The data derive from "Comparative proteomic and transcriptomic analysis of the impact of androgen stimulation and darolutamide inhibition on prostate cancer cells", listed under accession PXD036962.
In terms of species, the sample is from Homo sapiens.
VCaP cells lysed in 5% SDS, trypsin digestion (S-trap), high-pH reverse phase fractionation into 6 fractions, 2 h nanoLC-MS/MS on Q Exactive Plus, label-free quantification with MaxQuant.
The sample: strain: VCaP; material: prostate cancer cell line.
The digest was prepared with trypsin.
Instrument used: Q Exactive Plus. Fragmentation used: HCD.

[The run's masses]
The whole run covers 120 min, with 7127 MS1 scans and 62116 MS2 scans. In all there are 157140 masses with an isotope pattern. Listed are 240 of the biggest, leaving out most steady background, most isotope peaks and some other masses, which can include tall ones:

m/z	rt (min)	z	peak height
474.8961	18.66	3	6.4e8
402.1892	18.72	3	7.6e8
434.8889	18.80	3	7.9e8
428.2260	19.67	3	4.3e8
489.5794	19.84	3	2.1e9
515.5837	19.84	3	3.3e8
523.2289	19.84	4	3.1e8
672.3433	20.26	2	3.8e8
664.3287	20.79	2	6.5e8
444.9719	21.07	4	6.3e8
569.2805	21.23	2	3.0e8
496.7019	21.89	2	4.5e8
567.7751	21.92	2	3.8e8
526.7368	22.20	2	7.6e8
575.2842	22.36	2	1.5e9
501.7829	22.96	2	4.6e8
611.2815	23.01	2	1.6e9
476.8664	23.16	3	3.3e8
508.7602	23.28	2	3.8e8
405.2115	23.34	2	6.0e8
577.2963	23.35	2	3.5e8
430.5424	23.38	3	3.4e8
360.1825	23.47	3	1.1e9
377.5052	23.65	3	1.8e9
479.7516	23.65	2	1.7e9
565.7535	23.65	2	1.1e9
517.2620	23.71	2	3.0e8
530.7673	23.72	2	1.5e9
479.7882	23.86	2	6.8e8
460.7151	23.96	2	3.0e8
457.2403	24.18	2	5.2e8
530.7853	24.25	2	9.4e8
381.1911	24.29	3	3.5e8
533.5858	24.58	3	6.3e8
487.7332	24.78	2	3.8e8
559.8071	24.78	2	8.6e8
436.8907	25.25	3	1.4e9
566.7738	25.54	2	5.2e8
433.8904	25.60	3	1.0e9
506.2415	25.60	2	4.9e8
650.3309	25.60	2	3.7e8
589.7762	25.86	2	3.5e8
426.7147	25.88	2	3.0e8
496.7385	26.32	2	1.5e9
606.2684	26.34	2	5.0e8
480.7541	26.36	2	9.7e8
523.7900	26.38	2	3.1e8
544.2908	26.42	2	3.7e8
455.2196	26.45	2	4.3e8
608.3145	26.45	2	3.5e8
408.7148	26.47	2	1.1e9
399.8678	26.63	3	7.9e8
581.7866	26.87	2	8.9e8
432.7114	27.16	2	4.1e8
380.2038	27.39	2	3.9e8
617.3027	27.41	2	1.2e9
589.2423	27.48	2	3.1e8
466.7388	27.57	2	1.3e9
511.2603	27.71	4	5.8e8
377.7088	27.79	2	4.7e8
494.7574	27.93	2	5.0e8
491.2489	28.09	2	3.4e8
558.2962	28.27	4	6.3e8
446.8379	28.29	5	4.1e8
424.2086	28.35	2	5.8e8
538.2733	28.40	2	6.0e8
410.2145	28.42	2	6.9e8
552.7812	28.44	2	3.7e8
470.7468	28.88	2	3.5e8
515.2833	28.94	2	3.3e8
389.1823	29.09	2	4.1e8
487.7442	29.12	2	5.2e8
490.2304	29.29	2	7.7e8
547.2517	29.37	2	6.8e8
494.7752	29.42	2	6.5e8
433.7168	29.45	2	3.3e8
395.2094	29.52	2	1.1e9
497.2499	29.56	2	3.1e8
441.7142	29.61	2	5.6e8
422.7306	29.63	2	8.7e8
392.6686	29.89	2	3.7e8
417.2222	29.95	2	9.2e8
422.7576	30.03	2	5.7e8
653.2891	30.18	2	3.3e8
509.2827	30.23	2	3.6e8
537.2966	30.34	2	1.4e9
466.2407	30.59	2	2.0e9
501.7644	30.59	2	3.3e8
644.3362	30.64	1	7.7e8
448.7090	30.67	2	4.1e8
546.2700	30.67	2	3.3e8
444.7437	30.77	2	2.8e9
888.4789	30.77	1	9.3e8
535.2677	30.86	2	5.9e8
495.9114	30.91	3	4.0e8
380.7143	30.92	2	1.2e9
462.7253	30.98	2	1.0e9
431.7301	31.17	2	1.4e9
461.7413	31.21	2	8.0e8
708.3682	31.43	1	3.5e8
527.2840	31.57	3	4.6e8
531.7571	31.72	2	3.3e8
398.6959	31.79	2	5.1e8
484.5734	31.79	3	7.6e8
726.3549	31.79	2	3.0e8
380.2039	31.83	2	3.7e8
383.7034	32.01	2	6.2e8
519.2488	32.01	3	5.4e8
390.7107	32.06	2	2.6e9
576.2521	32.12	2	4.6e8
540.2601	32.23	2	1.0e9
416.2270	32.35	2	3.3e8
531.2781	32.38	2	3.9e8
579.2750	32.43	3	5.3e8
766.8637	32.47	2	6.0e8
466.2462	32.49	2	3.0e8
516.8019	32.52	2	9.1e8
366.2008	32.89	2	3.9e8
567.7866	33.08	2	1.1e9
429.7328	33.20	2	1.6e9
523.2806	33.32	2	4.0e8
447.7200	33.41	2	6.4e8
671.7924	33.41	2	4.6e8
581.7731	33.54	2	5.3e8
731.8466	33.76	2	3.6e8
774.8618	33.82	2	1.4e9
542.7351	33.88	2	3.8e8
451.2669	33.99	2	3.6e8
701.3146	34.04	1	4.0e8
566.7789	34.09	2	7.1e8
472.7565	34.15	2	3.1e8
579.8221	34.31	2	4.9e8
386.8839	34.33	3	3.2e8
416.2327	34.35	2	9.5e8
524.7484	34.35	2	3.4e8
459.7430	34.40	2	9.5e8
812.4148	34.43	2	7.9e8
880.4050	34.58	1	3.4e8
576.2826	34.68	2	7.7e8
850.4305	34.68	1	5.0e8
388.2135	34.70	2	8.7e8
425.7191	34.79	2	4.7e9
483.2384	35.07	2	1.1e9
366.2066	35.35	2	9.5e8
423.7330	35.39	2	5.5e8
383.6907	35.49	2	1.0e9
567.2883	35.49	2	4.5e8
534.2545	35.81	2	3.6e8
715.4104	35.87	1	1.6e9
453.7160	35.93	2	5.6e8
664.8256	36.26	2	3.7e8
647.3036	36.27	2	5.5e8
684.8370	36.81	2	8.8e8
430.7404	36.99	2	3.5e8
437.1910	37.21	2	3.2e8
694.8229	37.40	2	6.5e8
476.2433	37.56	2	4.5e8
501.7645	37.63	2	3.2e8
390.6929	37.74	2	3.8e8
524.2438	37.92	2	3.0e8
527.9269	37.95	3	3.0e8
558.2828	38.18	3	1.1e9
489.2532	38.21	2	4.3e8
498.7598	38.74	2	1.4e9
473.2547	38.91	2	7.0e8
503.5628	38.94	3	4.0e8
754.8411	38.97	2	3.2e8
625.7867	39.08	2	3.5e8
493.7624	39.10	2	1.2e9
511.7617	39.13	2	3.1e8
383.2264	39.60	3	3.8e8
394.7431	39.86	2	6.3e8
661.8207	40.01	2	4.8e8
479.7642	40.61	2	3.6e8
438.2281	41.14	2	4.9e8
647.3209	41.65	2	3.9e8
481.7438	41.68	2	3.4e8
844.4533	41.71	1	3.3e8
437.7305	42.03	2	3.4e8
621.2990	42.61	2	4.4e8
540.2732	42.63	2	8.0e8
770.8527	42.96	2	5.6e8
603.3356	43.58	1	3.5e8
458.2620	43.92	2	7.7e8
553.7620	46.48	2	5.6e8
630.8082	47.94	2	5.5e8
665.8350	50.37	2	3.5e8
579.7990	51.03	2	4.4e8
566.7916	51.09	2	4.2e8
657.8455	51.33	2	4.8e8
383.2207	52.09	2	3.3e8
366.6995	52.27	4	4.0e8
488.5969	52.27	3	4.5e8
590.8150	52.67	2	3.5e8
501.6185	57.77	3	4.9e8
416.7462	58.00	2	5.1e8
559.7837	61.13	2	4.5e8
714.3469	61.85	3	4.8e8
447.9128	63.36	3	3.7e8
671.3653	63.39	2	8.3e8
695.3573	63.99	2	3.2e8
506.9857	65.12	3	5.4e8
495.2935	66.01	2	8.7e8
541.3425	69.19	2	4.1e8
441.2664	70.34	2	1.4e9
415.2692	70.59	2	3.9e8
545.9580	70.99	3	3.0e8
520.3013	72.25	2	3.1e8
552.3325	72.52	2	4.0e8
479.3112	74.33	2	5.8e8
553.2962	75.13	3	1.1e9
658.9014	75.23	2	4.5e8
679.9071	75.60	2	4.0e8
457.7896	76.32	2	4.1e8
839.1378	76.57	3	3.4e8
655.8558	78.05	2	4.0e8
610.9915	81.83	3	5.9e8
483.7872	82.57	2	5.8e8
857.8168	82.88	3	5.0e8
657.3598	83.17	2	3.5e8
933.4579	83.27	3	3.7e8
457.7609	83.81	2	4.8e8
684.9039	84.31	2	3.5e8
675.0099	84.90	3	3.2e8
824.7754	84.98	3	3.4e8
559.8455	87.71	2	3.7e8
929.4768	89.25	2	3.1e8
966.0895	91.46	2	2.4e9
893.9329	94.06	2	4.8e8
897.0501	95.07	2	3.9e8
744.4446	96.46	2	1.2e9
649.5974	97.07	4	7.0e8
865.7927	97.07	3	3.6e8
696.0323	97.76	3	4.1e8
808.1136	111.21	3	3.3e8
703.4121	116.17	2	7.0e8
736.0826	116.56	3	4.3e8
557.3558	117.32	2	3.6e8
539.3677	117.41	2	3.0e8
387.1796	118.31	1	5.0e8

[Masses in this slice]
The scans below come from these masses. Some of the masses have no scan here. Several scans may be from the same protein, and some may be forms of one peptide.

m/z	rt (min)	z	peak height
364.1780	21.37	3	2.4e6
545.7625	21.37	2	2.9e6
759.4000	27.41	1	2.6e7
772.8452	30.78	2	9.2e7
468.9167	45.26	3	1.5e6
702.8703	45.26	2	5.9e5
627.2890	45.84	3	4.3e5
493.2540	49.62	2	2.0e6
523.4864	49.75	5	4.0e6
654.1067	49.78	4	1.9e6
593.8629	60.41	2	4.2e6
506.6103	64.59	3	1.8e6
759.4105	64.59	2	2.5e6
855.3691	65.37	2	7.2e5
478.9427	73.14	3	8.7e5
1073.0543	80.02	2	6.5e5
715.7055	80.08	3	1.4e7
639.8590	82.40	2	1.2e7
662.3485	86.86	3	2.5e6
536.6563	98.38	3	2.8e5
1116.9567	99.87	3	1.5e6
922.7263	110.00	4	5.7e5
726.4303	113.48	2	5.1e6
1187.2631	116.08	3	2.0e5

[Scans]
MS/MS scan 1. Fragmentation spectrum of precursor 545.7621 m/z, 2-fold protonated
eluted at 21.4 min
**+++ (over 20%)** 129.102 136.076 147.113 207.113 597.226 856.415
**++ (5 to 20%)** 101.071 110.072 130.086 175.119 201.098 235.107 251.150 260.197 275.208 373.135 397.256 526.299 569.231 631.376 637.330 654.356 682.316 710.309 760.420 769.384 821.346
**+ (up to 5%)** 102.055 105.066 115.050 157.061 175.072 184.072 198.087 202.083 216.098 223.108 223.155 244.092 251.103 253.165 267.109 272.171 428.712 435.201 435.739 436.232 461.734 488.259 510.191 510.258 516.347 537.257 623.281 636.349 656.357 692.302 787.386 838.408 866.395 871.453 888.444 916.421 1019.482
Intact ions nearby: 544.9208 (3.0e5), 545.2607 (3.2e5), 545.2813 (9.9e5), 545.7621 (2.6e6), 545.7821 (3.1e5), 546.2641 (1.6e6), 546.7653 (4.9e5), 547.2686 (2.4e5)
Ions assigned:
m/z 136.08: imm. Y
m/z 207.11: a(2)
m/z 856.42: y(7)
m/z 129.10: y(1)-H2O
m/z 147.11: y(1)
m/z 235.11: b(2)
m/z 130.09: y(1)-NH3
m/z 110.07: imm. H
m/z 769.38: y(6)
m/z 397.26: y(3)
m/z 654.36: y(5)
m/z 251.15: internal HI
m/z 637.33: y(5)-NH3
m/z 101.07: imm. Q
m/z 373.14: internal DQE
m/z 260.20: y(2)
m/z 526.30: y(4)
m/z 102.06: imm. E
m/z 223.11: internal YS-CO
m/z 216.10: internal DQ-CO
m/z 428.71: y(7)²⁺
m/z 267.11: internal EH
m/z 838.41: y(7)-H2O
m/z 223.16: internal HI-CO
m/z 1019.48: y(8)
m/z 244.09: internal DQ
m/z 251.10: internal YS
m/z 636.35: y(5)-H2O
m/z 510.19: internal DQEH
Best candidate: AYSDQEHIK
Match probability: 99%
From: Chromodomain-helicase-DNA-binding protein 2 (CHD2, O14647)

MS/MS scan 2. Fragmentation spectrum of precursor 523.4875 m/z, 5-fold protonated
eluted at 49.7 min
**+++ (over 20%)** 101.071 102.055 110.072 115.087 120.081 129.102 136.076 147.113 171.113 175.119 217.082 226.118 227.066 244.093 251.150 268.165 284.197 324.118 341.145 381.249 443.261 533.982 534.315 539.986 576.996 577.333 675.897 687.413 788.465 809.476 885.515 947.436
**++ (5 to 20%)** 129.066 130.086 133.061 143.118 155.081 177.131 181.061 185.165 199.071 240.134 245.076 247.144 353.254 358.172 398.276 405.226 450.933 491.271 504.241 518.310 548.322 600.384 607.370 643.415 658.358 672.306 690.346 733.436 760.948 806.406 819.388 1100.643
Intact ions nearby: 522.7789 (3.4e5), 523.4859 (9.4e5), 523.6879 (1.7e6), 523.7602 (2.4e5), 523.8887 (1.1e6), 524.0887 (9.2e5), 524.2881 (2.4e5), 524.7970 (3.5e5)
Ions assigned:
m/z 129.10: y(1)-H2O
m/z 539.99: y(15)³⁺
m/z 885.52: y(8)
m/z 809.48: y(15)²⁺
m/z 443.26: y(8)²⁺
m/z 687.41: y(6)
m/z 341.15: internal PQD
m/z 110.07: imm. H
m/z 675.90: y(12)²⁺
m/z 284.20: b(3)
m/z 102.06: imm. E
m/z 788.47: y(7)
m/z 171.11: b(2)
m/z 101.07: imm. Q
m/z 147.11: y(1)
m/z 381.25: b(4)
m/z 268.17: internal GLP
m/z 600.38: y(5)
m/z 607.37: y(11)²⁺
m/z 1100.64: y(10)
m/z 405.23: internal PGLH
m/z 143.12: a(2)
m/z 518.31: internal PGLHL
m/z 450.93: y(12)³⁺
m/z 353.25: a(4)
m/z 130.09: y(1)-NH3
m/z 760.95: y(14)²⁺
Best candidate: LGLPQDQDEPGLHLSKPTSSIRPK
Match probability: 99%
From: Specifically androgen-regulated gene protein (SARG, Q9BW04)

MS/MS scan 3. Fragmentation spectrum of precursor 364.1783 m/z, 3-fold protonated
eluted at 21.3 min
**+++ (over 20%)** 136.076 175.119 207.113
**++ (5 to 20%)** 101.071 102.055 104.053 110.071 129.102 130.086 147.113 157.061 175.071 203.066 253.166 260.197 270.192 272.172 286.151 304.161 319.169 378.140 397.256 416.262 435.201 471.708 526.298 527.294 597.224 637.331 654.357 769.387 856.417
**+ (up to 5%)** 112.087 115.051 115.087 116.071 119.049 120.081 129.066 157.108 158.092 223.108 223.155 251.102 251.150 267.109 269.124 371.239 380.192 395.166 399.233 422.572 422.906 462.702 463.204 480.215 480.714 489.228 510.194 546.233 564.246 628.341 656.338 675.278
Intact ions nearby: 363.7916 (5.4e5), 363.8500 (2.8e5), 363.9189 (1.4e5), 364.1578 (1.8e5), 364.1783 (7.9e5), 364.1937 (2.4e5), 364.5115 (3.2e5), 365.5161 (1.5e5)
The same neutral mass as scan 1, at another charge and at about the same time. The peaks in common include that scan's y(1), y(2), y(3), y(4), y(5), y(6) and y(7).
Ions assigned:
m/z 136.08: imm. Y
m/z 207.11: a(2)
m/z 110.07: imm. H
m/z 129.10: y(1)-H2O
m/z 147.11: y(1)
m/z 102.06: imm. E
m/z 130.09: y(1)-NH3
m/z 319.17: y(5)-NH3²⁺
m/z 637.33: y(5)-NH3
m/z 397.26: y(3)
m/z 175.07: internal SD-CO
m/z 203.07: internal SD
m/z 654.36: y(5)
m/z 260.20: y(2)
m/z 101.07: imm. Q
m/z 526.30: y(4)
m/z 769.39: y(6)
m/z 856.42: y(7)
m/z 251.15: internal HI
m/z 251.10: internal YS
m/z 223.11: internal YS-CO
m/z 267.11: internal EH
m/z 510.19: internal DQEH
m/z 395.17: internal QEH
m/z 223.16: internal HI-CO
m/z 380.19: internal EHI
Best candidate: AYSDQEHIK
Match probability: 99%
From: Chromodomain-helicase-DNA-binding protein 2 (CHD2, O14647)

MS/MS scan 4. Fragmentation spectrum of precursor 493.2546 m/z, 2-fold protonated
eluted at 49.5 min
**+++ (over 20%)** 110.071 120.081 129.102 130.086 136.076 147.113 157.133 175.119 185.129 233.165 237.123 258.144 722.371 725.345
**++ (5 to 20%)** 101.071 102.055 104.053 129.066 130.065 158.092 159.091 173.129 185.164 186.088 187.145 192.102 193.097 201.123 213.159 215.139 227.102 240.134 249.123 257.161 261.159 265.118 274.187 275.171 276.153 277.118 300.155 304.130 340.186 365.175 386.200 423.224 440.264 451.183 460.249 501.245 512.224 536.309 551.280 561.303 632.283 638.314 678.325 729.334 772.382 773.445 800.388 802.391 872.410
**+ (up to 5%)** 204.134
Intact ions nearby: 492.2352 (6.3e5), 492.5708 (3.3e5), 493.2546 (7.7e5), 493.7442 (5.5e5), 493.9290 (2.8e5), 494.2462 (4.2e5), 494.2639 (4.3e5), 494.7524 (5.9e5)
Ions assigned:
m/z 120.08: imm. F
m/z 129.10: y(1)-H2O
m/z 233.17: a(2)
m/z 147.11: y(1)
m/z 725.35: y(6)
m/z 130.09: y(1)-NH3
m/z 258.14: y(2)-NH3
m/z 275.17: y(2)
m/z 101.07: imm. Q
m/z 872.41: y(7)
m/z 261.16: b(2)
m/z 257.16: y(2)-H2O
m/z 102.06: imm. E
m/z 386.20: y(3)-H2O
m/z 638.31: y(5)
m/z 451.18: internal SSFE
m/z 551.28: y(4)
Best candidate: LFSSFEQK
Match probability: 99%
From: Protein DOP1B (DOP1B, Q9Y3R5)

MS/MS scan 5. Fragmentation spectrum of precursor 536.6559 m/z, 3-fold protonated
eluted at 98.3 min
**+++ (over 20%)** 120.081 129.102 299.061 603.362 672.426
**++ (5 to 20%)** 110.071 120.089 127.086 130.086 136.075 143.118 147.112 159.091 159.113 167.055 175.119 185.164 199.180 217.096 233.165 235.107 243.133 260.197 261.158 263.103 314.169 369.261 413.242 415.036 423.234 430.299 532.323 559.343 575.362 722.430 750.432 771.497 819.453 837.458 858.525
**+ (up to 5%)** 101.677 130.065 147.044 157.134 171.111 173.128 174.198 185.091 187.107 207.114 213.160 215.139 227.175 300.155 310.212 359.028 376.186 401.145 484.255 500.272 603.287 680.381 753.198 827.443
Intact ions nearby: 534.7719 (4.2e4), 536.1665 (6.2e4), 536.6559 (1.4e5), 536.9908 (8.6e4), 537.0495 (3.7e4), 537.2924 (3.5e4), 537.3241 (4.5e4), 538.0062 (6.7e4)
Ions assigned:
m/z 120.08: b(2)-NH3²⁺
m/z 603.36: b(5)
m/z 672.43: y(6)
m/z 129.10: y(1)-H2O
m/z 136.08: imm. Y
m/z 819.45: b(7)-H2O
m/z 750.43: b(6)
m/z 575.36: a(5)
m/z 532.32: b(4)
m/z 260.20: y(2)
m/z 147.11: y(1)
m/z 430.30: y(4)
m/z 837.46: b(7)
m/z 858.53: y(8)
m/z 771.50: y(7)
m/z 722.43: b(13)-H2O²⁺
m/z 314.17: internal LEA
m/z 559.34: y(5)
m/z 159.11: internal SV-CO
m/z 235.11: internal YA
m/z 243.13: internal LE
m/z 130.09: y(1)-NH3
m/z 413.24: internal VLEA
m/z 185.16: internal VL-CO
m/z 369.26: b(3)
m/z 143.12: internal AV-CO
m/z 187.11: internal SV
m/z 300.16: internal EAV
m/z 171.11: internal AV
m/z 215.14: internal LE-CO
m/z 213.16: internal VL
m/z 207.11: internal YA-CO
Best candidate: RVLYAFSVLEAVLK
Match probability: 99%
From: Protein DOP1B (DOP1B, Q9Y3R5)

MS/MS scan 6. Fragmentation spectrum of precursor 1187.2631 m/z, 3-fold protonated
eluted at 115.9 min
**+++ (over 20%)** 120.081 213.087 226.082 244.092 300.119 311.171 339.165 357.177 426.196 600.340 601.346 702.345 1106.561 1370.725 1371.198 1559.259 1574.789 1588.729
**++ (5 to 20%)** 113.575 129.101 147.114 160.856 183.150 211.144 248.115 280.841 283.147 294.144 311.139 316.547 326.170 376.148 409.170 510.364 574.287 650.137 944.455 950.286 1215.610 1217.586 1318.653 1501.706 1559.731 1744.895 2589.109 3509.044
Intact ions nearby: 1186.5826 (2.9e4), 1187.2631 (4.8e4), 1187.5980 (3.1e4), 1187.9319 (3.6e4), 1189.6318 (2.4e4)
Ions assigned:
m/z 244.09: b(2)
m/z 426.20: b(4)-H2O
m/z 357.18: b(3)
m/z 120.08: imm. F
m/z 226.08: b(2)-H2O
m/z 339.17: b(3)-H2O
m/z 300.12: internal SPD
m/z 1588.73: y(13)
m/z 1370.73: y(24)²⁺
m/z 702.35: y(6)
m/z 1217.59: y(10)
m/z 376.15: internal PDY
m/z 1501.71: y(12)
m/z 944.46: y(8)
m/z 574.29: y(5)
m/z 129.10: y(1)-H2O
m/z 147.11: y(1)
Best candidate: ENISPDYPLTLLEGLTTISHFC[Carbamidomethyl]LLEQANQNK as its M+1 isotope
Match probability: 90%
From: Protein DOP1B (DOP1B, Q9Y3R5)

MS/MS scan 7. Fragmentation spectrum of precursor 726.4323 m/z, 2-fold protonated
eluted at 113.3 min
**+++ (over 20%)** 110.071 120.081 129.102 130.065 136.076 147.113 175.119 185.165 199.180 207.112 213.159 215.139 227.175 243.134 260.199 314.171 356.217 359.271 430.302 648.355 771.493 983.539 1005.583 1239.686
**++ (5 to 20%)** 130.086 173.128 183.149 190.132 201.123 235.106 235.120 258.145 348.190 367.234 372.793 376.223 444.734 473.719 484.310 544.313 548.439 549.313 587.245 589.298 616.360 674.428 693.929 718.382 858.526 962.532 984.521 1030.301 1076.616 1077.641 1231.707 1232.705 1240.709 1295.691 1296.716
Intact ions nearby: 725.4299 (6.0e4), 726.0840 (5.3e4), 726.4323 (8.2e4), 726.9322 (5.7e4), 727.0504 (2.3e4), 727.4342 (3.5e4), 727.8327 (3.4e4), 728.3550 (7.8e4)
Against scan 5, this peptide measures about 156.10 Da lighter. The peaks in common include that scan's y(1), y(2), y(4), y(7) and y(8). Moved by the same mass: scan 5's b(3) to 213.16 (b(2) here), b(4) to 376.22 (b(3) here).
Ions assigned:
m/z 136.08: imm. Y
m/z 185.17: a(2)
m/z 213.16: b(2)
m/z 120.08: imm. F
m/z 147.11: y(1)
m/z 129.10: y(1)-H2O
m/z 314.17: internal LEA
m/z 1005.58: y(9)
m/z 260.20: y(2)
m/z 771.49: y(7)
m/z 359.27: y(3)
m/z 430.30: y(4)
m/z 1239.69: y(11)
m/z 858.53: y(8)
m/z 348.19: internal LYA
m/z 1076.62: y(10)
m/z 130.09: y(1)-NH3
m/z 376.22: b(3)
Best candidate: VLYAFSVLEAVLK
Match probability: 99%
From: Protein DOP1B (DOP1B, Q9Y3R5)

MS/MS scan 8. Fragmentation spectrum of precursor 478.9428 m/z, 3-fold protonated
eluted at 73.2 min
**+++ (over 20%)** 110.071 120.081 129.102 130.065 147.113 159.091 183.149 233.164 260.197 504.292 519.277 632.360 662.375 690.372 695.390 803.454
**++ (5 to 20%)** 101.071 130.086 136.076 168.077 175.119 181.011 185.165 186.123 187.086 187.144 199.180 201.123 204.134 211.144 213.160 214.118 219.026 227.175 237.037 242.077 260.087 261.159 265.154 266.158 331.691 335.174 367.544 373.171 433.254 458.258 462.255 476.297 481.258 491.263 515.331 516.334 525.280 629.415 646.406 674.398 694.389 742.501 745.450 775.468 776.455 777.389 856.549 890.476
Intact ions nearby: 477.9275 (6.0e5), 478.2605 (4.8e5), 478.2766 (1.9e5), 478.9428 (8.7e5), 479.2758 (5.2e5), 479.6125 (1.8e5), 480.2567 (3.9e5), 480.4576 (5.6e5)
Ions assigned:
m/z 690.37: b(5)
m/z 159.09: imm. W
m/z 519.28: y(5)
m/z 504.29: b(4)
m/z 632.36: y(6)
m/z 129.10: y(1)-H2O
m/z 147.11: y(1)
m/z 662.38: a(5)
m/z 260.20: y(2)
m/z 803.45: b(6)
m/z 373.17: internal LGSD
m/z 130.09: y(1)-NH3
m/z 476.30: a(4)
m/z 136.08: imm. Y
m/z 260.09: internal GSD
m/z 433.25: b(3)
m/z 745.45: y(7)
m/z 242.08: internal GSD-H2O
m/z 462.26: y(4)
Best candidate: RLYAWLLGSDIK
Match probability: 99%
From: Protein DOP1B (DOP1B, Q9Y3R5)

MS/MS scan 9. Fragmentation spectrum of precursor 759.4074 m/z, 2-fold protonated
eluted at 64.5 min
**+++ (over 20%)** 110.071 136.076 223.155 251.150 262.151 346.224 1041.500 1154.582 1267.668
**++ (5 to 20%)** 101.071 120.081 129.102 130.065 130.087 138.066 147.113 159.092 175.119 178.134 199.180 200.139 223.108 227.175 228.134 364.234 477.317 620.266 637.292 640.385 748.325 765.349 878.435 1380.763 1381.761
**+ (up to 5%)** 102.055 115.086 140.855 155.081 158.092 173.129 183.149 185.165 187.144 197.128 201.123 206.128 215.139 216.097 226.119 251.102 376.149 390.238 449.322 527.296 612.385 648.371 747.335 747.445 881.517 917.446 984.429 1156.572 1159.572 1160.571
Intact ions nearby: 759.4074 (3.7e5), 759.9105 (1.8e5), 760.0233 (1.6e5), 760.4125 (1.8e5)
Ions assigned:
m/z 223.16: a(2)
m/z 1267.67: y(10)
m/z 110.07: imm. H
m/z 251.15: b(2)
m/z 262.15: y(2)
m/z 346.22: b(3)-H2O
m/z 1041.50: y(8)
m/z 136.08: imm. Y
m/z 1154.58: y(9)
m/z 364.23: b(3)
m/z 878.44: y(7)
m/z 637.29: y(5)
m/z 175.12: y(1)
m/z 477.32: b(4)
m/z 640.39: b(5)
m/z 765.35: y(6)
m/z 1381.76: y(11) isotope
m/z 1380.76: y(11)
m/z 620.27: y(5)-NH3
m/z 227.18: internal IL
m/z 199.18: internal IL-CO
m/z 748.33: y(6)-NH3
m/z 101.07: imm. Q
m/z 158.09: y(1)-NH3
m/z 226.12: internal QP
m/z 390.24: internal LLY
m/z 612.39: a(5)
m/z 881.52: b(7)
m/z 449.32: a(4)
m/z 376.15: internal PYD
m/z 747.34: y(6)-H2O
Best candidate: HILLYLQPYDSR
Match probability: 99%
From: Protein DOP1B (DOP1B, Q9Y3R5)

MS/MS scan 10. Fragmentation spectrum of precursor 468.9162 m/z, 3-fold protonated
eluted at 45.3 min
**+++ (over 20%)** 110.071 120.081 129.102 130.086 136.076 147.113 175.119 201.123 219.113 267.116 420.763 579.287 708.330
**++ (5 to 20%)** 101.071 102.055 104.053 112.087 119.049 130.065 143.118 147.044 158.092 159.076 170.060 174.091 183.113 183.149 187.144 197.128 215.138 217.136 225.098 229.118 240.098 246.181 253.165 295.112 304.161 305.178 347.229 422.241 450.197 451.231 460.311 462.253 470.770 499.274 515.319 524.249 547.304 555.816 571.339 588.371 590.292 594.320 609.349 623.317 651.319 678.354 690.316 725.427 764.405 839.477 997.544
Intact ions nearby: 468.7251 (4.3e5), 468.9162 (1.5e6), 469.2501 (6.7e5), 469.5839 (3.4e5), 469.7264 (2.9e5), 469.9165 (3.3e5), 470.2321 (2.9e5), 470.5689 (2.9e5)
Ions assigned:
m/z 136.08: imm. Y
m/z 267.12: a(2)
m/z 147.11: y(1)
m/z 129.10: y(1)-H2O
m/z 110.07: imm. H
m/z 130.09: y(1)-NH3
m/z 104.05: imm. M
m/z 499.27: y(9)²⁺
m/z 555.82: y(10)²⁺
m/z 246.18: y(2)
m/z 295.11: b(2)
m/z 725.43: y(6)
m/z 347.23: y(3)
m/z 997.54: y(9)
m/z 588.37: y(5)
m/z 571.34: y(5)-NH3
m/z 547.30: y(10)-NH3²⁺
m/z 470.77: y(8)²⁺
m/z 462.25: y(8)-NH3²⁺
m/z 460.31: y(4)
m/z 839.48: y(7)
m/z 101.07: imm. Q
Best candidate: YMLGTNHQLTVK
Match probability: 99%
From: Protein DOP1B (DOP1B, Q9Y3R5)

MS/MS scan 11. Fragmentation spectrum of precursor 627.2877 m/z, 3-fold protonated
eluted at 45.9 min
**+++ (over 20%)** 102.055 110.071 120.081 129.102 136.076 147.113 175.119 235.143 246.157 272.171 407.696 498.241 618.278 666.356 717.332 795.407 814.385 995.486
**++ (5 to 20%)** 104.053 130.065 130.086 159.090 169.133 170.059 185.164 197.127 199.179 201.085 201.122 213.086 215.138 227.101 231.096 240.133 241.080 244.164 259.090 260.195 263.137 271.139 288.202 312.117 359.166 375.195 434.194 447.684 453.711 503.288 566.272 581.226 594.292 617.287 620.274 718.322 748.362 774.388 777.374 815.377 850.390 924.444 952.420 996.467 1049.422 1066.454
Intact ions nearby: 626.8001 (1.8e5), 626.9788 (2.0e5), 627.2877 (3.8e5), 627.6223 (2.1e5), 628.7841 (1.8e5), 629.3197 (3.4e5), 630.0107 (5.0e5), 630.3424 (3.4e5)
Ions assigned:
m/z 136.08: imm. Y
m/z 175.12: y(1)
m/z 717.33: y(6)
m/z 120.08: imm. F
m/z 814.39: y(7)
m/z 407.70: y(7)²⁺
m/z 620.27: y(5)
m/z 434.19: y(4)
m/z 359.17: y(6)²⁺
m/z 1066.45: b(10)
m/z 159.09: imm. W
m/z 952.42: b(9)
m/z 1049.42: b(10)-NH3
Best candidate: KFNYGGGNNNPPWGSDR
Match probability: 90%
From: Chromodomain-helicase-DNA-binding protein 2 (CHD2, O14647)

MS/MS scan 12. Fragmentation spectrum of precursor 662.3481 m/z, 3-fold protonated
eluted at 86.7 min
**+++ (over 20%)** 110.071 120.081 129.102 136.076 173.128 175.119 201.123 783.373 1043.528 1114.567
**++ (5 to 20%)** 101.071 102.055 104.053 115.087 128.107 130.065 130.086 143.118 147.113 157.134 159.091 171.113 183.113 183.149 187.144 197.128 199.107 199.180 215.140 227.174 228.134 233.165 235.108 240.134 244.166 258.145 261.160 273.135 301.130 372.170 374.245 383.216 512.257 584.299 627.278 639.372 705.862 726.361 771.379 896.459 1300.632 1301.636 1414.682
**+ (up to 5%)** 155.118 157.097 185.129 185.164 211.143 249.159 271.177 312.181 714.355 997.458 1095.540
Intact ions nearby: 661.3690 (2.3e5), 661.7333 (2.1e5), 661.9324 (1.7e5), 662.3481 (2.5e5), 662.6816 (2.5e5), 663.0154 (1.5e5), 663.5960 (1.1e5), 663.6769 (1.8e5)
Ions assigned:
m/z 173.13: a(2)
m/z 120.08: imm. F
m/z 175.12: y(1)
m/z 201.12: b(2)
m/z 783.37: y(7)
m/z 129.10: internal GV-CO
m/z 1043.53: y(9)
m/z 110.07: imm. H
m/z 1114.57: y(10)
m/z 896.46: y(8)
m/z 159.09: imm. W
m/z 261.16: internal FL
m/z 512.26: y(4)
m/z 627.28: y(5)
m/z 171.11: internal LG
m/z 233.17: internal FL-CO
m/z 1414.68: y(12)
m/z 143.12: internal LG-CO
m/z 1301.64: y(11) isotope
m/z 258.15: internal LGS
m/z 240.13: internal LGS-H2O
m/z 228.13: internal IN
m/z 1300.63: y(11)
m/z 383.22: y(3)
m/z 726.36: y(6)
m/z 301.13: internal NW
m/z 273.14: internal NW-CO
m/z 102.06: imm. E
m/z 183.11: b(2)-H2O
m/z 312.18: y(2)
m/z 157.10: internal GV
Best candidate: TVLGSINWAFLGVDEAHR
Match probability: 99%
From: Chromodomain-helicase-DNA-binding protein 2 (CHD2, O14647)

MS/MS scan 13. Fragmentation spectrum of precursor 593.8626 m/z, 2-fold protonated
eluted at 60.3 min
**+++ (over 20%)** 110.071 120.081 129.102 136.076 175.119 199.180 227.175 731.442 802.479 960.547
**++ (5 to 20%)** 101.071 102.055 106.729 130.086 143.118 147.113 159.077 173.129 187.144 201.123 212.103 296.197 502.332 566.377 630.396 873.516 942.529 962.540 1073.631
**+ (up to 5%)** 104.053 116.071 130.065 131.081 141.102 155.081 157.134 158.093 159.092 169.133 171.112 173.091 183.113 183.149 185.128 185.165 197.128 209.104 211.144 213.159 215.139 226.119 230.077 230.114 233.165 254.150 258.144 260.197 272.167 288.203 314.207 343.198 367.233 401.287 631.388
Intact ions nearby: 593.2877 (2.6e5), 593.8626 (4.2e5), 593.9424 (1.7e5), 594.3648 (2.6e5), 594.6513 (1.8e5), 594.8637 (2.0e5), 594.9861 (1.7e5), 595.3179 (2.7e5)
Ions assigned:
m/z 960.55: y(9)
m/z 199.18: a(2)
m/z 175.12: y(1)
m/z 731.44: y(6)
m/z 227.18: b(2)
m/z 802.48: y(7)
m/z 873.52: y(8)
m/z 201.12: internal LS
m/z 1073.63: y(10)
m/z 630.40: y(5)
m/z 159.08: internal SA
m/z 942.53: y(9)-H2O
m/z 173.13: internal LS-CO
m/z 502.33: y(4)
m/z 187.14: internal TL-CO
m/z 296.20: b(3)-H2O
m/z 101.07: imm. Q
m/z 212.10: internal TQ-H2O
m/z 288.20: y(2)
m/z 131.08: internal SA-CO
m/z 215.14: internal TL
m/z 197.13: internal TL-H2O
m/z 343.20: internal QTL
m/z 230.11: internal TQ
m/z 155.08: internal AT-H2O
m/z 173.09: internal AT
m/z 183.11: internal LS-H2O
m/z 158.09: y(1)-NH3
m/z 367.23: b(4)-H2O
m/z 401.29: y(3)
m/z 314.21: b(3)
Best candidate: ILSAATQTLLR
Match probability: 99%
From: Protein DOP1B (DOP1B, Q9Y3R5)

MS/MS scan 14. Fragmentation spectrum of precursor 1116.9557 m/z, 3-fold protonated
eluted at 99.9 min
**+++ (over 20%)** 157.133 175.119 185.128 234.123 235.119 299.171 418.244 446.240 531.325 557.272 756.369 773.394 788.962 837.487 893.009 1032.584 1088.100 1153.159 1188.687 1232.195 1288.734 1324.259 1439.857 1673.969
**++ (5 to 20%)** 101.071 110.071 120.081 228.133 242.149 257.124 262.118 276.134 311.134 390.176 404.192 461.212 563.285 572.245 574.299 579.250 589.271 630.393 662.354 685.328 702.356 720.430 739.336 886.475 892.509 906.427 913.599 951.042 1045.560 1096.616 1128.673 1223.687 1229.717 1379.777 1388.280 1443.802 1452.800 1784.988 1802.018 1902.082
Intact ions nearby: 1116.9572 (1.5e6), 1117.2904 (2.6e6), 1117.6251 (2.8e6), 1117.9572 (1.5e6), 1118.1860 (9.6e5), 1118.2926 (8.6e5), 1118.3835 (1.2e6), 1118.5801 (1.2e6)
Ions assigned:
m/z 1439.86: y(14)
m/z 1673.97: y(16)
m/z 299.17: b(3)
m/z 1232.20: y(23)²⁺
m/z 1288.73: y(24)²⁺
m/z 235.12: internal PH
m/z 837.49: y(16)²⁺
m/z 185.13: b(2)
m/z 893.01: y(17)-NH3²⁺
m/z 1324.26: y(25)²⁺
m/z 1032.58: y(19)²⁺
m/z 446.24: b(4)
m/z 773.39: b(7)
m/z 756.37: b(7)-NH3
m/z 157.13: a(2)
m/z 175.12: y(1)
m/z 1153.16: y(21)²⁺
m/z 234.12: internal NF-CO
m/z 418.24: a(4)
m/z 531.33: y(5)
m/z 1088.10: y(20)-NH3²⁺
m/z 557.27: b(5)-NH3
m/z 788.96: y(15)²⁺
m/z 685.33: b(6)-NH3
m/z 1388.28: y(26)²⁺
m/z 1229.72: y(12)
m/z 892.51: y(17)-H2O²⁺
m/z 1802.02: y(17)
m/z 390.18: internal NFQ
m/z 951.04: y(18)²⁺
m/z 276.13: internal FQ
m/z 720.43: y(14)²⁺
m/z 702.36: b(6)
m/z 120.08: imm. F
m/z 110.07: imm. H
m/z 1096.62: y(20)²⁺
m/z 262.12: internal NF
m/z 574.30: b(5)
m/z 257.12: internal QQ
m/z 101.07: imm. Q
m/z 1379.78: y(26)-NH3²⁺
m/z 1128.67: y(11)
m/z 1223.69: y(23)-NH3²⁺
m/z 1784.99: y(17)-NH3
m/z 404.19: internal FQQ
m/z 228.13: internal LN
m/z 1443.80: y(27)-NH3²⁺
m/z 886.48: b(8)
m/z 630.39: y(6)
m/z 242.15: internal LQ
Best candidate: ALNFQQAISALQYVQPHPLTSQGLLVSAVVR
Match probability: 99%
From: Protein DOP1B (DOP1B, Q9Y3R5)

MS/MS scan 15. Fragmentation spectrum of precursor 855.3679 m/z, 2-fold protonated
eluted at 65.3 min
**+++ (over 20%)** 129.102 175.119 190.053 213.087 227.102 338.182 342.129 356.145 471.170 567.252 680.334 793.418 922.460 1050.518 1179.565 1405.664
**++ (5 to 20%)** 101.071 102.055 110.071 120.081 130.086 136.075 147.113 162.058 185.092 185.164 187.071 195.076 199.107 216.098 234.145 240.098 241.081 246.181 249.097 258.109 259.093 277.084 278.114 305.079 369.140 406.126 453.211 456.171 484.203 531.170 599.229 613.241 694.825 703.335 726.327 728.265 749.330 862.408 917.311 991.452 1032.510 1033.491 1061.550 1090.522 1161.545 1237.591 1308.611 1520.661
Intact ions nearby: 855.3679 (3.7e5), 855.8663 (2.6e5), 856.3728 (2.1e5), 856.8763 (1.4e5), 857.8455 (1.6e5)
Ions assigned:
m/z 338.18: y(2)
m/z 680.33: y(5)
m/z 567.25: y(4)
m/z 190.05: b(1)
m/z 793.42: y(6)
m/z 922.46: y(7)
m/z 1050.52: y(8)
m/z 356.15: internal PEE
m/z 1179.57: y(9)
m/z 227.10: internal PE
m/z 175.12: y(1)
m/z 1405.66: y(11)
m/z 342.13: internal DPE
m/z 213.09: internal DP
m/z 471.17: internal DPEE
m/z 199.11: internal PE-CO
m/z 484.20: internal PEEQ
m/z 305.08: b(2)
m/z 258.11: internal EQ
m/z 917.31: b(7)
m/z 241.08: b(2)-CH4SO
m/z 136.08: imm. Y
m/z 1308.61: y(10)
m/z 185.09: internal DP-CO
m/z 453.21: y(3)
m/z 613.24: internal PEEQE
m/z 1033.49: y(8)-NH3
m/z 703.34: y(11)²⁺
m/z 102.06: imm. E
m/z 277.08: a(2)
m/z 726.33: internal PEEQEL
m/z 1161.55: y(9)-H2O
m/z 240.10: internal EQ-H2O
m/z 694.83: y(11)-NH3²⁺
m/z 259.09: internal EE
m/z 101.07: imm. Q
m/z 531.17: b(4)
m/z 162.06: a(1)
m/z 1032.51: y(8)-H2O
m/z 1520.66: y(12)
Best candidate: [Acetyl]-M[Oxidation]DPEEQELLNDYR
Match probability: 99%
From: Protein DOP1B (DOP1B, Q9Y3R5)

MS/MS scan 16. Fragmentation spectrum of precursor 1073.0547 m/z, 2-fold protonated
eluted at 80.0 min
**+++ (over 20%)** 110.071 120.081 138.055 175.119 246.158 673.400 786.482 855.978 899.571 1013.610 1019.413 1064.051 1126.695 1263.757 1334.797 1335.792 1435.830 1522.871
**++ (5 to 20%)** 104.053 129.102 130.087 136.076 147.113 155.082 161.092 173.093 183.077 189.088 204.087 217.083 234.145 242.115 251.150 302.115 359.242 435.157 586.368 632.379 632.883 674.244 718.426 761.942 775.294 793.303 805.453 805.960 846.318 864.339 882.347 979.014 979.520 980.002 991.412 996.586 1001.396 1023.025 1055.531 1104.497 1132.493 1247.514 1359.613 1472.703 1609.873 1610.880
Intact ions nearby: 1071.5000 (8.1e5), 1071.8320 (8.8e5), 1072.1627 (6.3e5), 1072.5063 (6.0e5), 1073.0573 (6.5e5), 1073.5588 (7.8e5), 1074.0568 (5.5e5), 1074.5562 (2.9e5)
Ions assigned:
m/z 1013.61: y(9)
m/z 1263.76: y(11)
m/z 1126.70: y(10)
m/z 673.40: y(6)
m/z 175.12: y(1)
m/z 786.48: y(7)
m/z 1335.79: y(12) isotope
m/z 1334.80: y(12)
m/z 1019.41: b(10)
m/z 855.98: y(16)²⁺
m/z 1522.87: y(14)
m/z 110.07: imm. H
m/z 899.57: y(8)
m/z 1064.05: precursor-H2O²⁺
m/z 1435.83: y(13)
m/z 246.16: y(2)
m/z 104.05: imm. M
m/z 1132.49: b(11)
m/z 632.88: y(11)²⁺ isotope
m/z 435.16: b(4)
m/z 359.24: y(3)
m/z 1359.61: b(13)
m/z 189.09: b(2)
m/z 173.09: internal TA
m/z 761.94: y(14)²⁺
m/z 632.38: y(11)²⁺
m/z 805.96: y(15)²⁺ isotope
m/z 217.08: internal DT
m/z 1472.70: b(14)
m/z 1001.40: b(10)-H2O
m/z 155.08: internal TA-H2O
m/z 586.37: y(5)
m/z 161.09: a(2)
m/z 979.52: y(18)²⁺ isotope
m/z 864.34: b(9)-H2O
m/z 991.41: a(10)
m/z 718.43: y(13)²⁺
m/z 251.15: internal HL
m/z 996.59: y(9)-NH3
m/z 302.12: b(3)-H2O
m/z 805.45: y(15)²⁺
m/z 882.35: b(9)
m/z 979.01: y(18)²⁺
m/z 1104.50: a(11)
m/z 793.30: b(8)-H2O
Best candidate: TSMDTSSTAHLNLISNLLAR
Match probability: 99%
From: Protein DOP1B (DOP1B, Q9Y3R5)

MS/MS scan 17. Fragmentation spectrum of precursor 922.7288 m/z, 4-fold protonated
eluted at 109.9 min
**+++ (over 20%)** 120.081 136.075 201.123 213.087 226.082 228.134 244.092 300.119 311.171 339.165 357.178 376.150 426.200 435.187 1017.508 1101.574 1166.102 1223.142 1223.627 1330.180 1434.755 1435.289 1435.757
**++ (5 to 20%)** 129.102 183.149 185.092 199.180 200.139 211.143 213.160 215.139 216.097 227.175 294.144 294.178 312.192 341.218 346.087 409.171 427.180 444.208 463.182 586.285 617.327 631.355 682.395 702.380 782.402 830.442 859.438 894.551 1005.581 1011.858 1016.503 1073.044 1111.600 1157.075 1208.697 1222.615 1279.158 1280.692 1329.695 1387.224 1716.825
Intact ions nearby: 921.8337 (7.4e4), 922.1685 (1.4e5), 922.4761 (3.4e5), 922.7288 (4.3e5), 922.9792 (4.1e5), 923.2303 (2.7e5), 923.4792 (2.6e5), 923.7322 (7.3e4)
Ions assigned:
m/z 244.09: b(2)
m/z 226.08: b(2)-H2O
m/z 376.15: internal PDY
m/z 1101.57: y(19)²⁺
m/z 357.18: b(3)
m/z 426.20: b(4)-H2O
m/z 300.12: internal SPD
m/z 136.08: imm. Y
m/z 1166.10: y(20)²⁺
m/z 1434.76: y(25)²⁺
m/z 120.08: imm. F
m/z 339.17: b(3)-H2O
m/z 1016.50: y(17)²⁺
m/z 1157.08: y(20)-H2O²⁺
m/z 830.44: y(7)
m/z 1222.62: y(21)²⁺
m/z 1329.70: y(23)²⁺
m/z 586.29: internal PDYPL
m/z 631.36: y(5)
m/z 1716.83: y(14)
m/z 129.10: y(1)-H2O
m/z 1073.04: y(18)²⁺
m/z 702.38: y(6)
m/z 427.18: b(4)-NH3
m/z 294.18: internal PLT-H2O
m/z 216.10: a(2)
m/z 1279.16: y(22)²⁺
m/z 444.21: b(4)
m/z 463.18: internal SPDY
m/z 312.19: internal PLT
Best candidate: ENISPDYPLTLLEGLTTISHFC[Carbamidomethyl]LLEQANQNKK as its M+1 isotope
Match probability: 90%
From: Protein DOP1B (DOP1B, Q9Y3R5)

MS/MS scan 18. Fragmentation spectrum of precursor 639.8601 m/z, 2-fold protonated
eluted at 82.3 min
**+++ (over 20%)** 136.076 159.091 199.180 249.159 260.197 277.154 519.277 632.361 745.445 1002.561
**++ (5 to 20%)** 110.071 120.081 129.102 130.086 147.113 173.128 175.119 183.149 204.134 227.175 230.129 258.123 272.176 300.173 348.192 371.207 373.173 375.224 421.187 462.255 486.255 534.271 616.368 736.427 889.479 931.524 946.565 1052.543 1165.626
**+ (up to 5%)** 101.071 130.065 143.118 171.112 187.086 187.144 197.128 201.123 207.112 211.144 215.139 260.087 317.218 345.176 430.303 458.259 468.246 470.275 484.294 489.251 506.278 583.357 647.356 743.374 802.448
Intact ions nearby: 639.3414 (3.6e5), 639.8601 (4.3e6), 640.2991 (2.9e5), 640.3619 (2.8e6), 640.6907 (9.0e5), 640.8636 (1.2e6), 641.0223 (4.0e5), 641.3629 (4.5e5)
Against scan 8, this peptide measures about 156.10 Da lighter. Recurring here: scan 8's y(1), y(2), y(4), y(5), y(6) and y(7). Shifted by that mass: scan 8's b(3) to 277.15 (b(2) here), b(4) to 348.19 (b(3) here), b(5) to 534.27 (b(4) here), b(6) to 647.36 (b(5) here).
Ions assigned:
m/z 136.08: imm. Y
m/z 249.16: a(2)
m/z 277.15: b(2)
m/z 632.36: y(6)
m/z 745.45: y(7)
m/z 1002.56: y(9)
m/z 519.28: y(5)
m/z 199.18: internal LL-CO
m/z 159.09: imm. W
m/z 260.20: y(2)
m/z 931.52: y(8)
m/z 129.10: y(1)-H2O
m/z 258.12: internal AW
m/z 147.11: y(1)
m/z 227.18: internal LL
m/z 348.19: b(3)
m/z 371.21: internal AWL
m/z 373.17: internal LGSD
m/z 130.09: y(1)-NH3
m/z 1165.63: y(10)
m/z 462.26: y(4)
m/z 375.22: y(3)
m/z 421.19: internal YAW
m/z 272.18: internal WL-CO
m/z 230.13: internal AW-CO
m/z 300.17: internal WL
m/z 534.27: b(4)
m/z 171.11: internal LG
m/z 260.09: internal GSD
m/z 143.12: internal LG-CO
m/z 470.28: internal WLLG
m/z 484.29: internal AWLL
m/z 506.28: a(4)
m/z 647.36: b(5)
Best candidate: LYAWLLGSDIK
Match probability: 99%
From: Protein DOP1B (DOP1B, Q9Y3R5)

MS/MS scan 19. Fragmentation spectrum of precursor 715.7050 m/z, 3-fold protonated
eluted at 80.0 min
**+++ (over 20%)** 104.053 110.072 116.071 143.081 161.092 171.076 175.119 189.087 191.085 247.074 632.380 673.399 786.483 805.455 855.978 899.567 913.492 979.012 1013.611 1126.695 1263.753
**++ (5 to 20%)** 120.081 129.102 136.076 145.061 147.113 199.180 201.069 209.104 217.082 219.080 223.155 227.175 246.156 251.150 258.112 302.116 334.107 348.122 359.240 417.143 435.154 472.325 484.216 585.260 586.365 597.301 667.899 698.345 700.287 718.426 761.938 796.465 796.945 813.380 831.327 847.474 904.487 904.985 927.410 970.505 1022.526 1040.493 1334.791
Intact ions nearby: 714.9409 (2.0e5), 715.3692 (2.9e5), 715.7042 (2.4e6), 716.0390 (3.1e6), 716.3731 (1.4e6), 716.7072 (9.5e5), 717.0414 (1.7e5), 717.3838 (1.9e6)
Same neutral mass as scan 16, in a different charge state and at about the same time. Recurring here: scan 16's y(11), y(11)²⁺, y(12), y(13)²⁺, y(14)²⁺, y(15)²⁺, y(16)²⁺ and y(18)²⁺.
Ions assigned:
m/z 161.09: a(2)
m/z 104.05: imm. M
m/z 189.09: b(2)
m/z 1013.61: y(9)
m/z 673.40: y(6)
m/z 1126.70: y(10)
m/z 786.48: y(7)
m/z 913.49: y(17)²⁺
m/z 110.07: imm. H
m/z 855.98: y(16)²⁺
m/z 632.38: y(11)²⁺
m/z 1263.75: y(11)
m/z 175.12: y(1)
m/z 899.57: y(8)
m/z 979.01: y(18)²⁺
m/z 805.46: y(15)²⁺
m/z 191.09: internal SM-CO
m/z 247.07: internal MD
m/z 171.08: b(2)-H2O
m/z 219.08: internal SM
m/z 904.99: y(17)-NH3²⁺
m/z 302.12: b(3)-H2O
m/z 761.94: y(14)²⁺
m/z 435.15: b(4)
m/z 904.49: y(17)-H2O²⁺
m/z 246.16: y(2)
m/z 586.37: y(5)
m/z 251.15: internal HL
m/z 1334.79: y(12)
m/z 359.24: y(3)
m/z 334.11: internal SMD
m/z 1022.53: y(19)²⁺
m/z 217.08: internal DT
m/z 970.51: y(18)-NH3²⁺
m/z 472.33: y(4)
m/z 667.90: y(12)²⁺
m/z 199.18: internal LI-CO
m/z 348.12: internal MDT
m/z 417.14: b(4)-H2O
m/z 223.16: internal HL-CO
m/z 209.10: internal AH
m/z 227.18: internal LI
m/z 718.43: y(13)²⁺
m/z 796.95: y(15)-NH3²⁺
m/z 201.07: internal SM-H2O
Best candidate: TSMDTSSTAHLNLISNLLAR
Match probability: 99%
From: Protein DOP1B (DOP1B, Q9Y3R5)

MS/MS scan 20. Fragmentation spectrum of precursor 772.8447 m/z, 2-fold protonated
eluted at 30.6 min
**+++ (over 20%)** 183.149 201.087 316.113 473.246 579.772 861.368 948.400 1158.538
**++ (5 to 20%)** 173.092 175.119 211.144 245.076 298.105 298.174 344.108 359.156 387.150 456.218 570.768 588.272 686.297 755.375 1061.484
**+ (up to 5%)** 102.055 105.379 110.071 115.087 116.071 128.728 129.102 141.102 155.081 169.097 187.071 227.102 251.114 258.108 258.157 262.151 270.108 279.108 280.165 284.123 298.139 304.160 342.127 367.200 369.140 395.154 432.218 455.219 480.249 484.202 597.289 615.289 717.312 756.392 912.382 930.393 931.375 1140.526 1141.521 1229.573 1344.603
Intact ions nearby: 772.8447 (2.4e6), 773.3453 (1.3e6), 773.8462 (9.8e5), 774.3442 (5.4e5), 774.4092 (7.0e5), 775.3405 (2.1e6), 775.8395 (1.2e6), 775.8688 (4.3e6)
Ions assigned:
m/z 473.25: y(4)
m/z 316.11: b(3)
m/z 1158.54: y(11)
m/z 948.40: y(9)
m/z 861.37: y(8)
m/z 183.15: internal PL-CO
m/z 579.77: y(11)²⁺
m/z 201.09: b(2)
m/z 173.09: a(2)
m/z 1061.48: y(10)
m/z 211.14: internal PL
m/z 175.12: y(1)
m/z 387.15: b(4)
m/z 588.27: y(5)
m/z 298.17: internal PLS
m/z 359.16: a(4)
m/z 570.77: y(11)-H2O²⁺
m/z 456.22: y(4)-NH3
m/z 298.11: b(3)-H2O
m/z 245.08: internal ED
m/z 1344.60: y(13)
m/z 717.31: y(6)
m/z 169.10: internal AP
m/z 102.06: imm. E
m/z 484.20: b(5)
m/z 284.12: internal DAP
m/z 1141.52: y(11)-H2O isotope
m/z 1229.57: y(12)
m/z 280.17: internal PLS-H2O
m/z 1140.53: y(11)-H2O
m/z 187.07: internal DA
m/z 930.39: y(9)-H2O
m/z 931.38: y(9)-NH3
m/z 369.14: b(4)-H2O
m/z 262.15: y(2)
m/z 615.29: y(12)²⁺
m/z 141.10: internal AP-CO
m/z 342.13: internal EDP
m/z 597.29: b(6)
Best candidate: AEDAPLSSGEDPNSR
Match probability: 99%
From: Specifically androgen-regulated gene protein (SARG, Q9BW04)

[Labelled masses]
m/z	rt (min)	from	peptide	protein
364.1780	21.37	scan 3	AYSDQEHIK	CHD2
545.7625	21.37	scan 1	AYSDQEHIK	CHD2
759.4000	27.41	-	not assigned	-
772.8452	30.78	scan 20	AEDAPLSSGEDPNSR	SARG
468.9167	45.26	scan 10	YMLGTNHQLTVK	DOP1B
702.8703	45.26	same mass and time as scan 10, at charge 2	YMLGTNHQLTVK	DOP1B
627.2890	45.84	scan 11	KFNYGGGNNNPPWGSDR	CHD2
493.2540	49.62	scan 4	LFSSFEQK	DOP1B
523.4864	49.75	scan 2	LGLPQDQDEPGLHLSKPTSSIRPK	SARG
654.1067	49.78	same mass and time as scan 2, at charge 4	LGLPQDQDEPGLHLSKPTSSIRPK	SARG
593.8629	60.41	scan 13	ILSAATQTLLR	DOP1B
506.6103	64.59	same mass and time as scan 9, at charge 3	HILLYLQPYDSR	DOP1B
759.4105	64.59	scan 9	HILLYLQPYDSR	DOP1B
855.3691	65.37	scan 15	[Acetyl]-M[Oxidation]DPEEQELLNDYR	DOP1B
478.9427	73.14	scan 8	RLYAWLLGSDIK	DOP1B
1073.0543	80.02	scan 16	TSMDTSSTAHLNLISNLLAR	DOP1B
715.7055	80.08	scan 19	TSMDTSSTAHLNLISNLLAR	DOP1B
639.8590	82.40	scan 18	LYAWLLGSDIK	DOP1B
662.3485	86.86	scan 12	TVLGSINWAFLGVDEAHR	CHD2
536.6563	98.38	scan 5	RVLYAFSVLEAVLK	DOP1B
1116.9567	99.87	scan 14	ALNFQQAISALQYVQPHPLTSQGLLVSAVVR	DOP1B
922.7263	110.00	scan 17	ENISPDYPLTLLEGLTTISHFC[Carbamidomethyl]LLEQANQNKK as its M+1 isotope	DOP1B
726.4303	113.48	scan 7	VLYAFSVLEAVLK	DOP1B
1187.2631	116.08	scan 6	ENISPDYPLTLLEGLTTISHFC[Carbamidomethyl]LLEQANQNK as its M+1 isotope	DOP1B

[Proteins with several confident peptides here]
- Scans 1, 3, 11 and 12: 3 peptides of Chromodomain-helicase-DNA-binding protein 2 (CHD2, O14647). These scans cover residues 604-621, 1519-1527 and 1645-1661 of its 1828 residues.
- Scans 2 and 20: 2 peptides of Specifically androgen-regulated gene protein (SARG, Q9BW04). These scans cover residues 275-289 and 354-377 of its 601 residues.
- Scans 4, 5, 6, 7, 8, 9, 10, 13, 14, 15, 16, 17, 18 and 19: 13 peptides of Protein DOP1B (DOP1B, Q9Y3R5). These scans cover residues 1-13, 218-229, 277-287, 295-306, 1227-1252, 1265-1284, 1475-1505, 1572-1603 and 2019-2026 of its 2298 residues.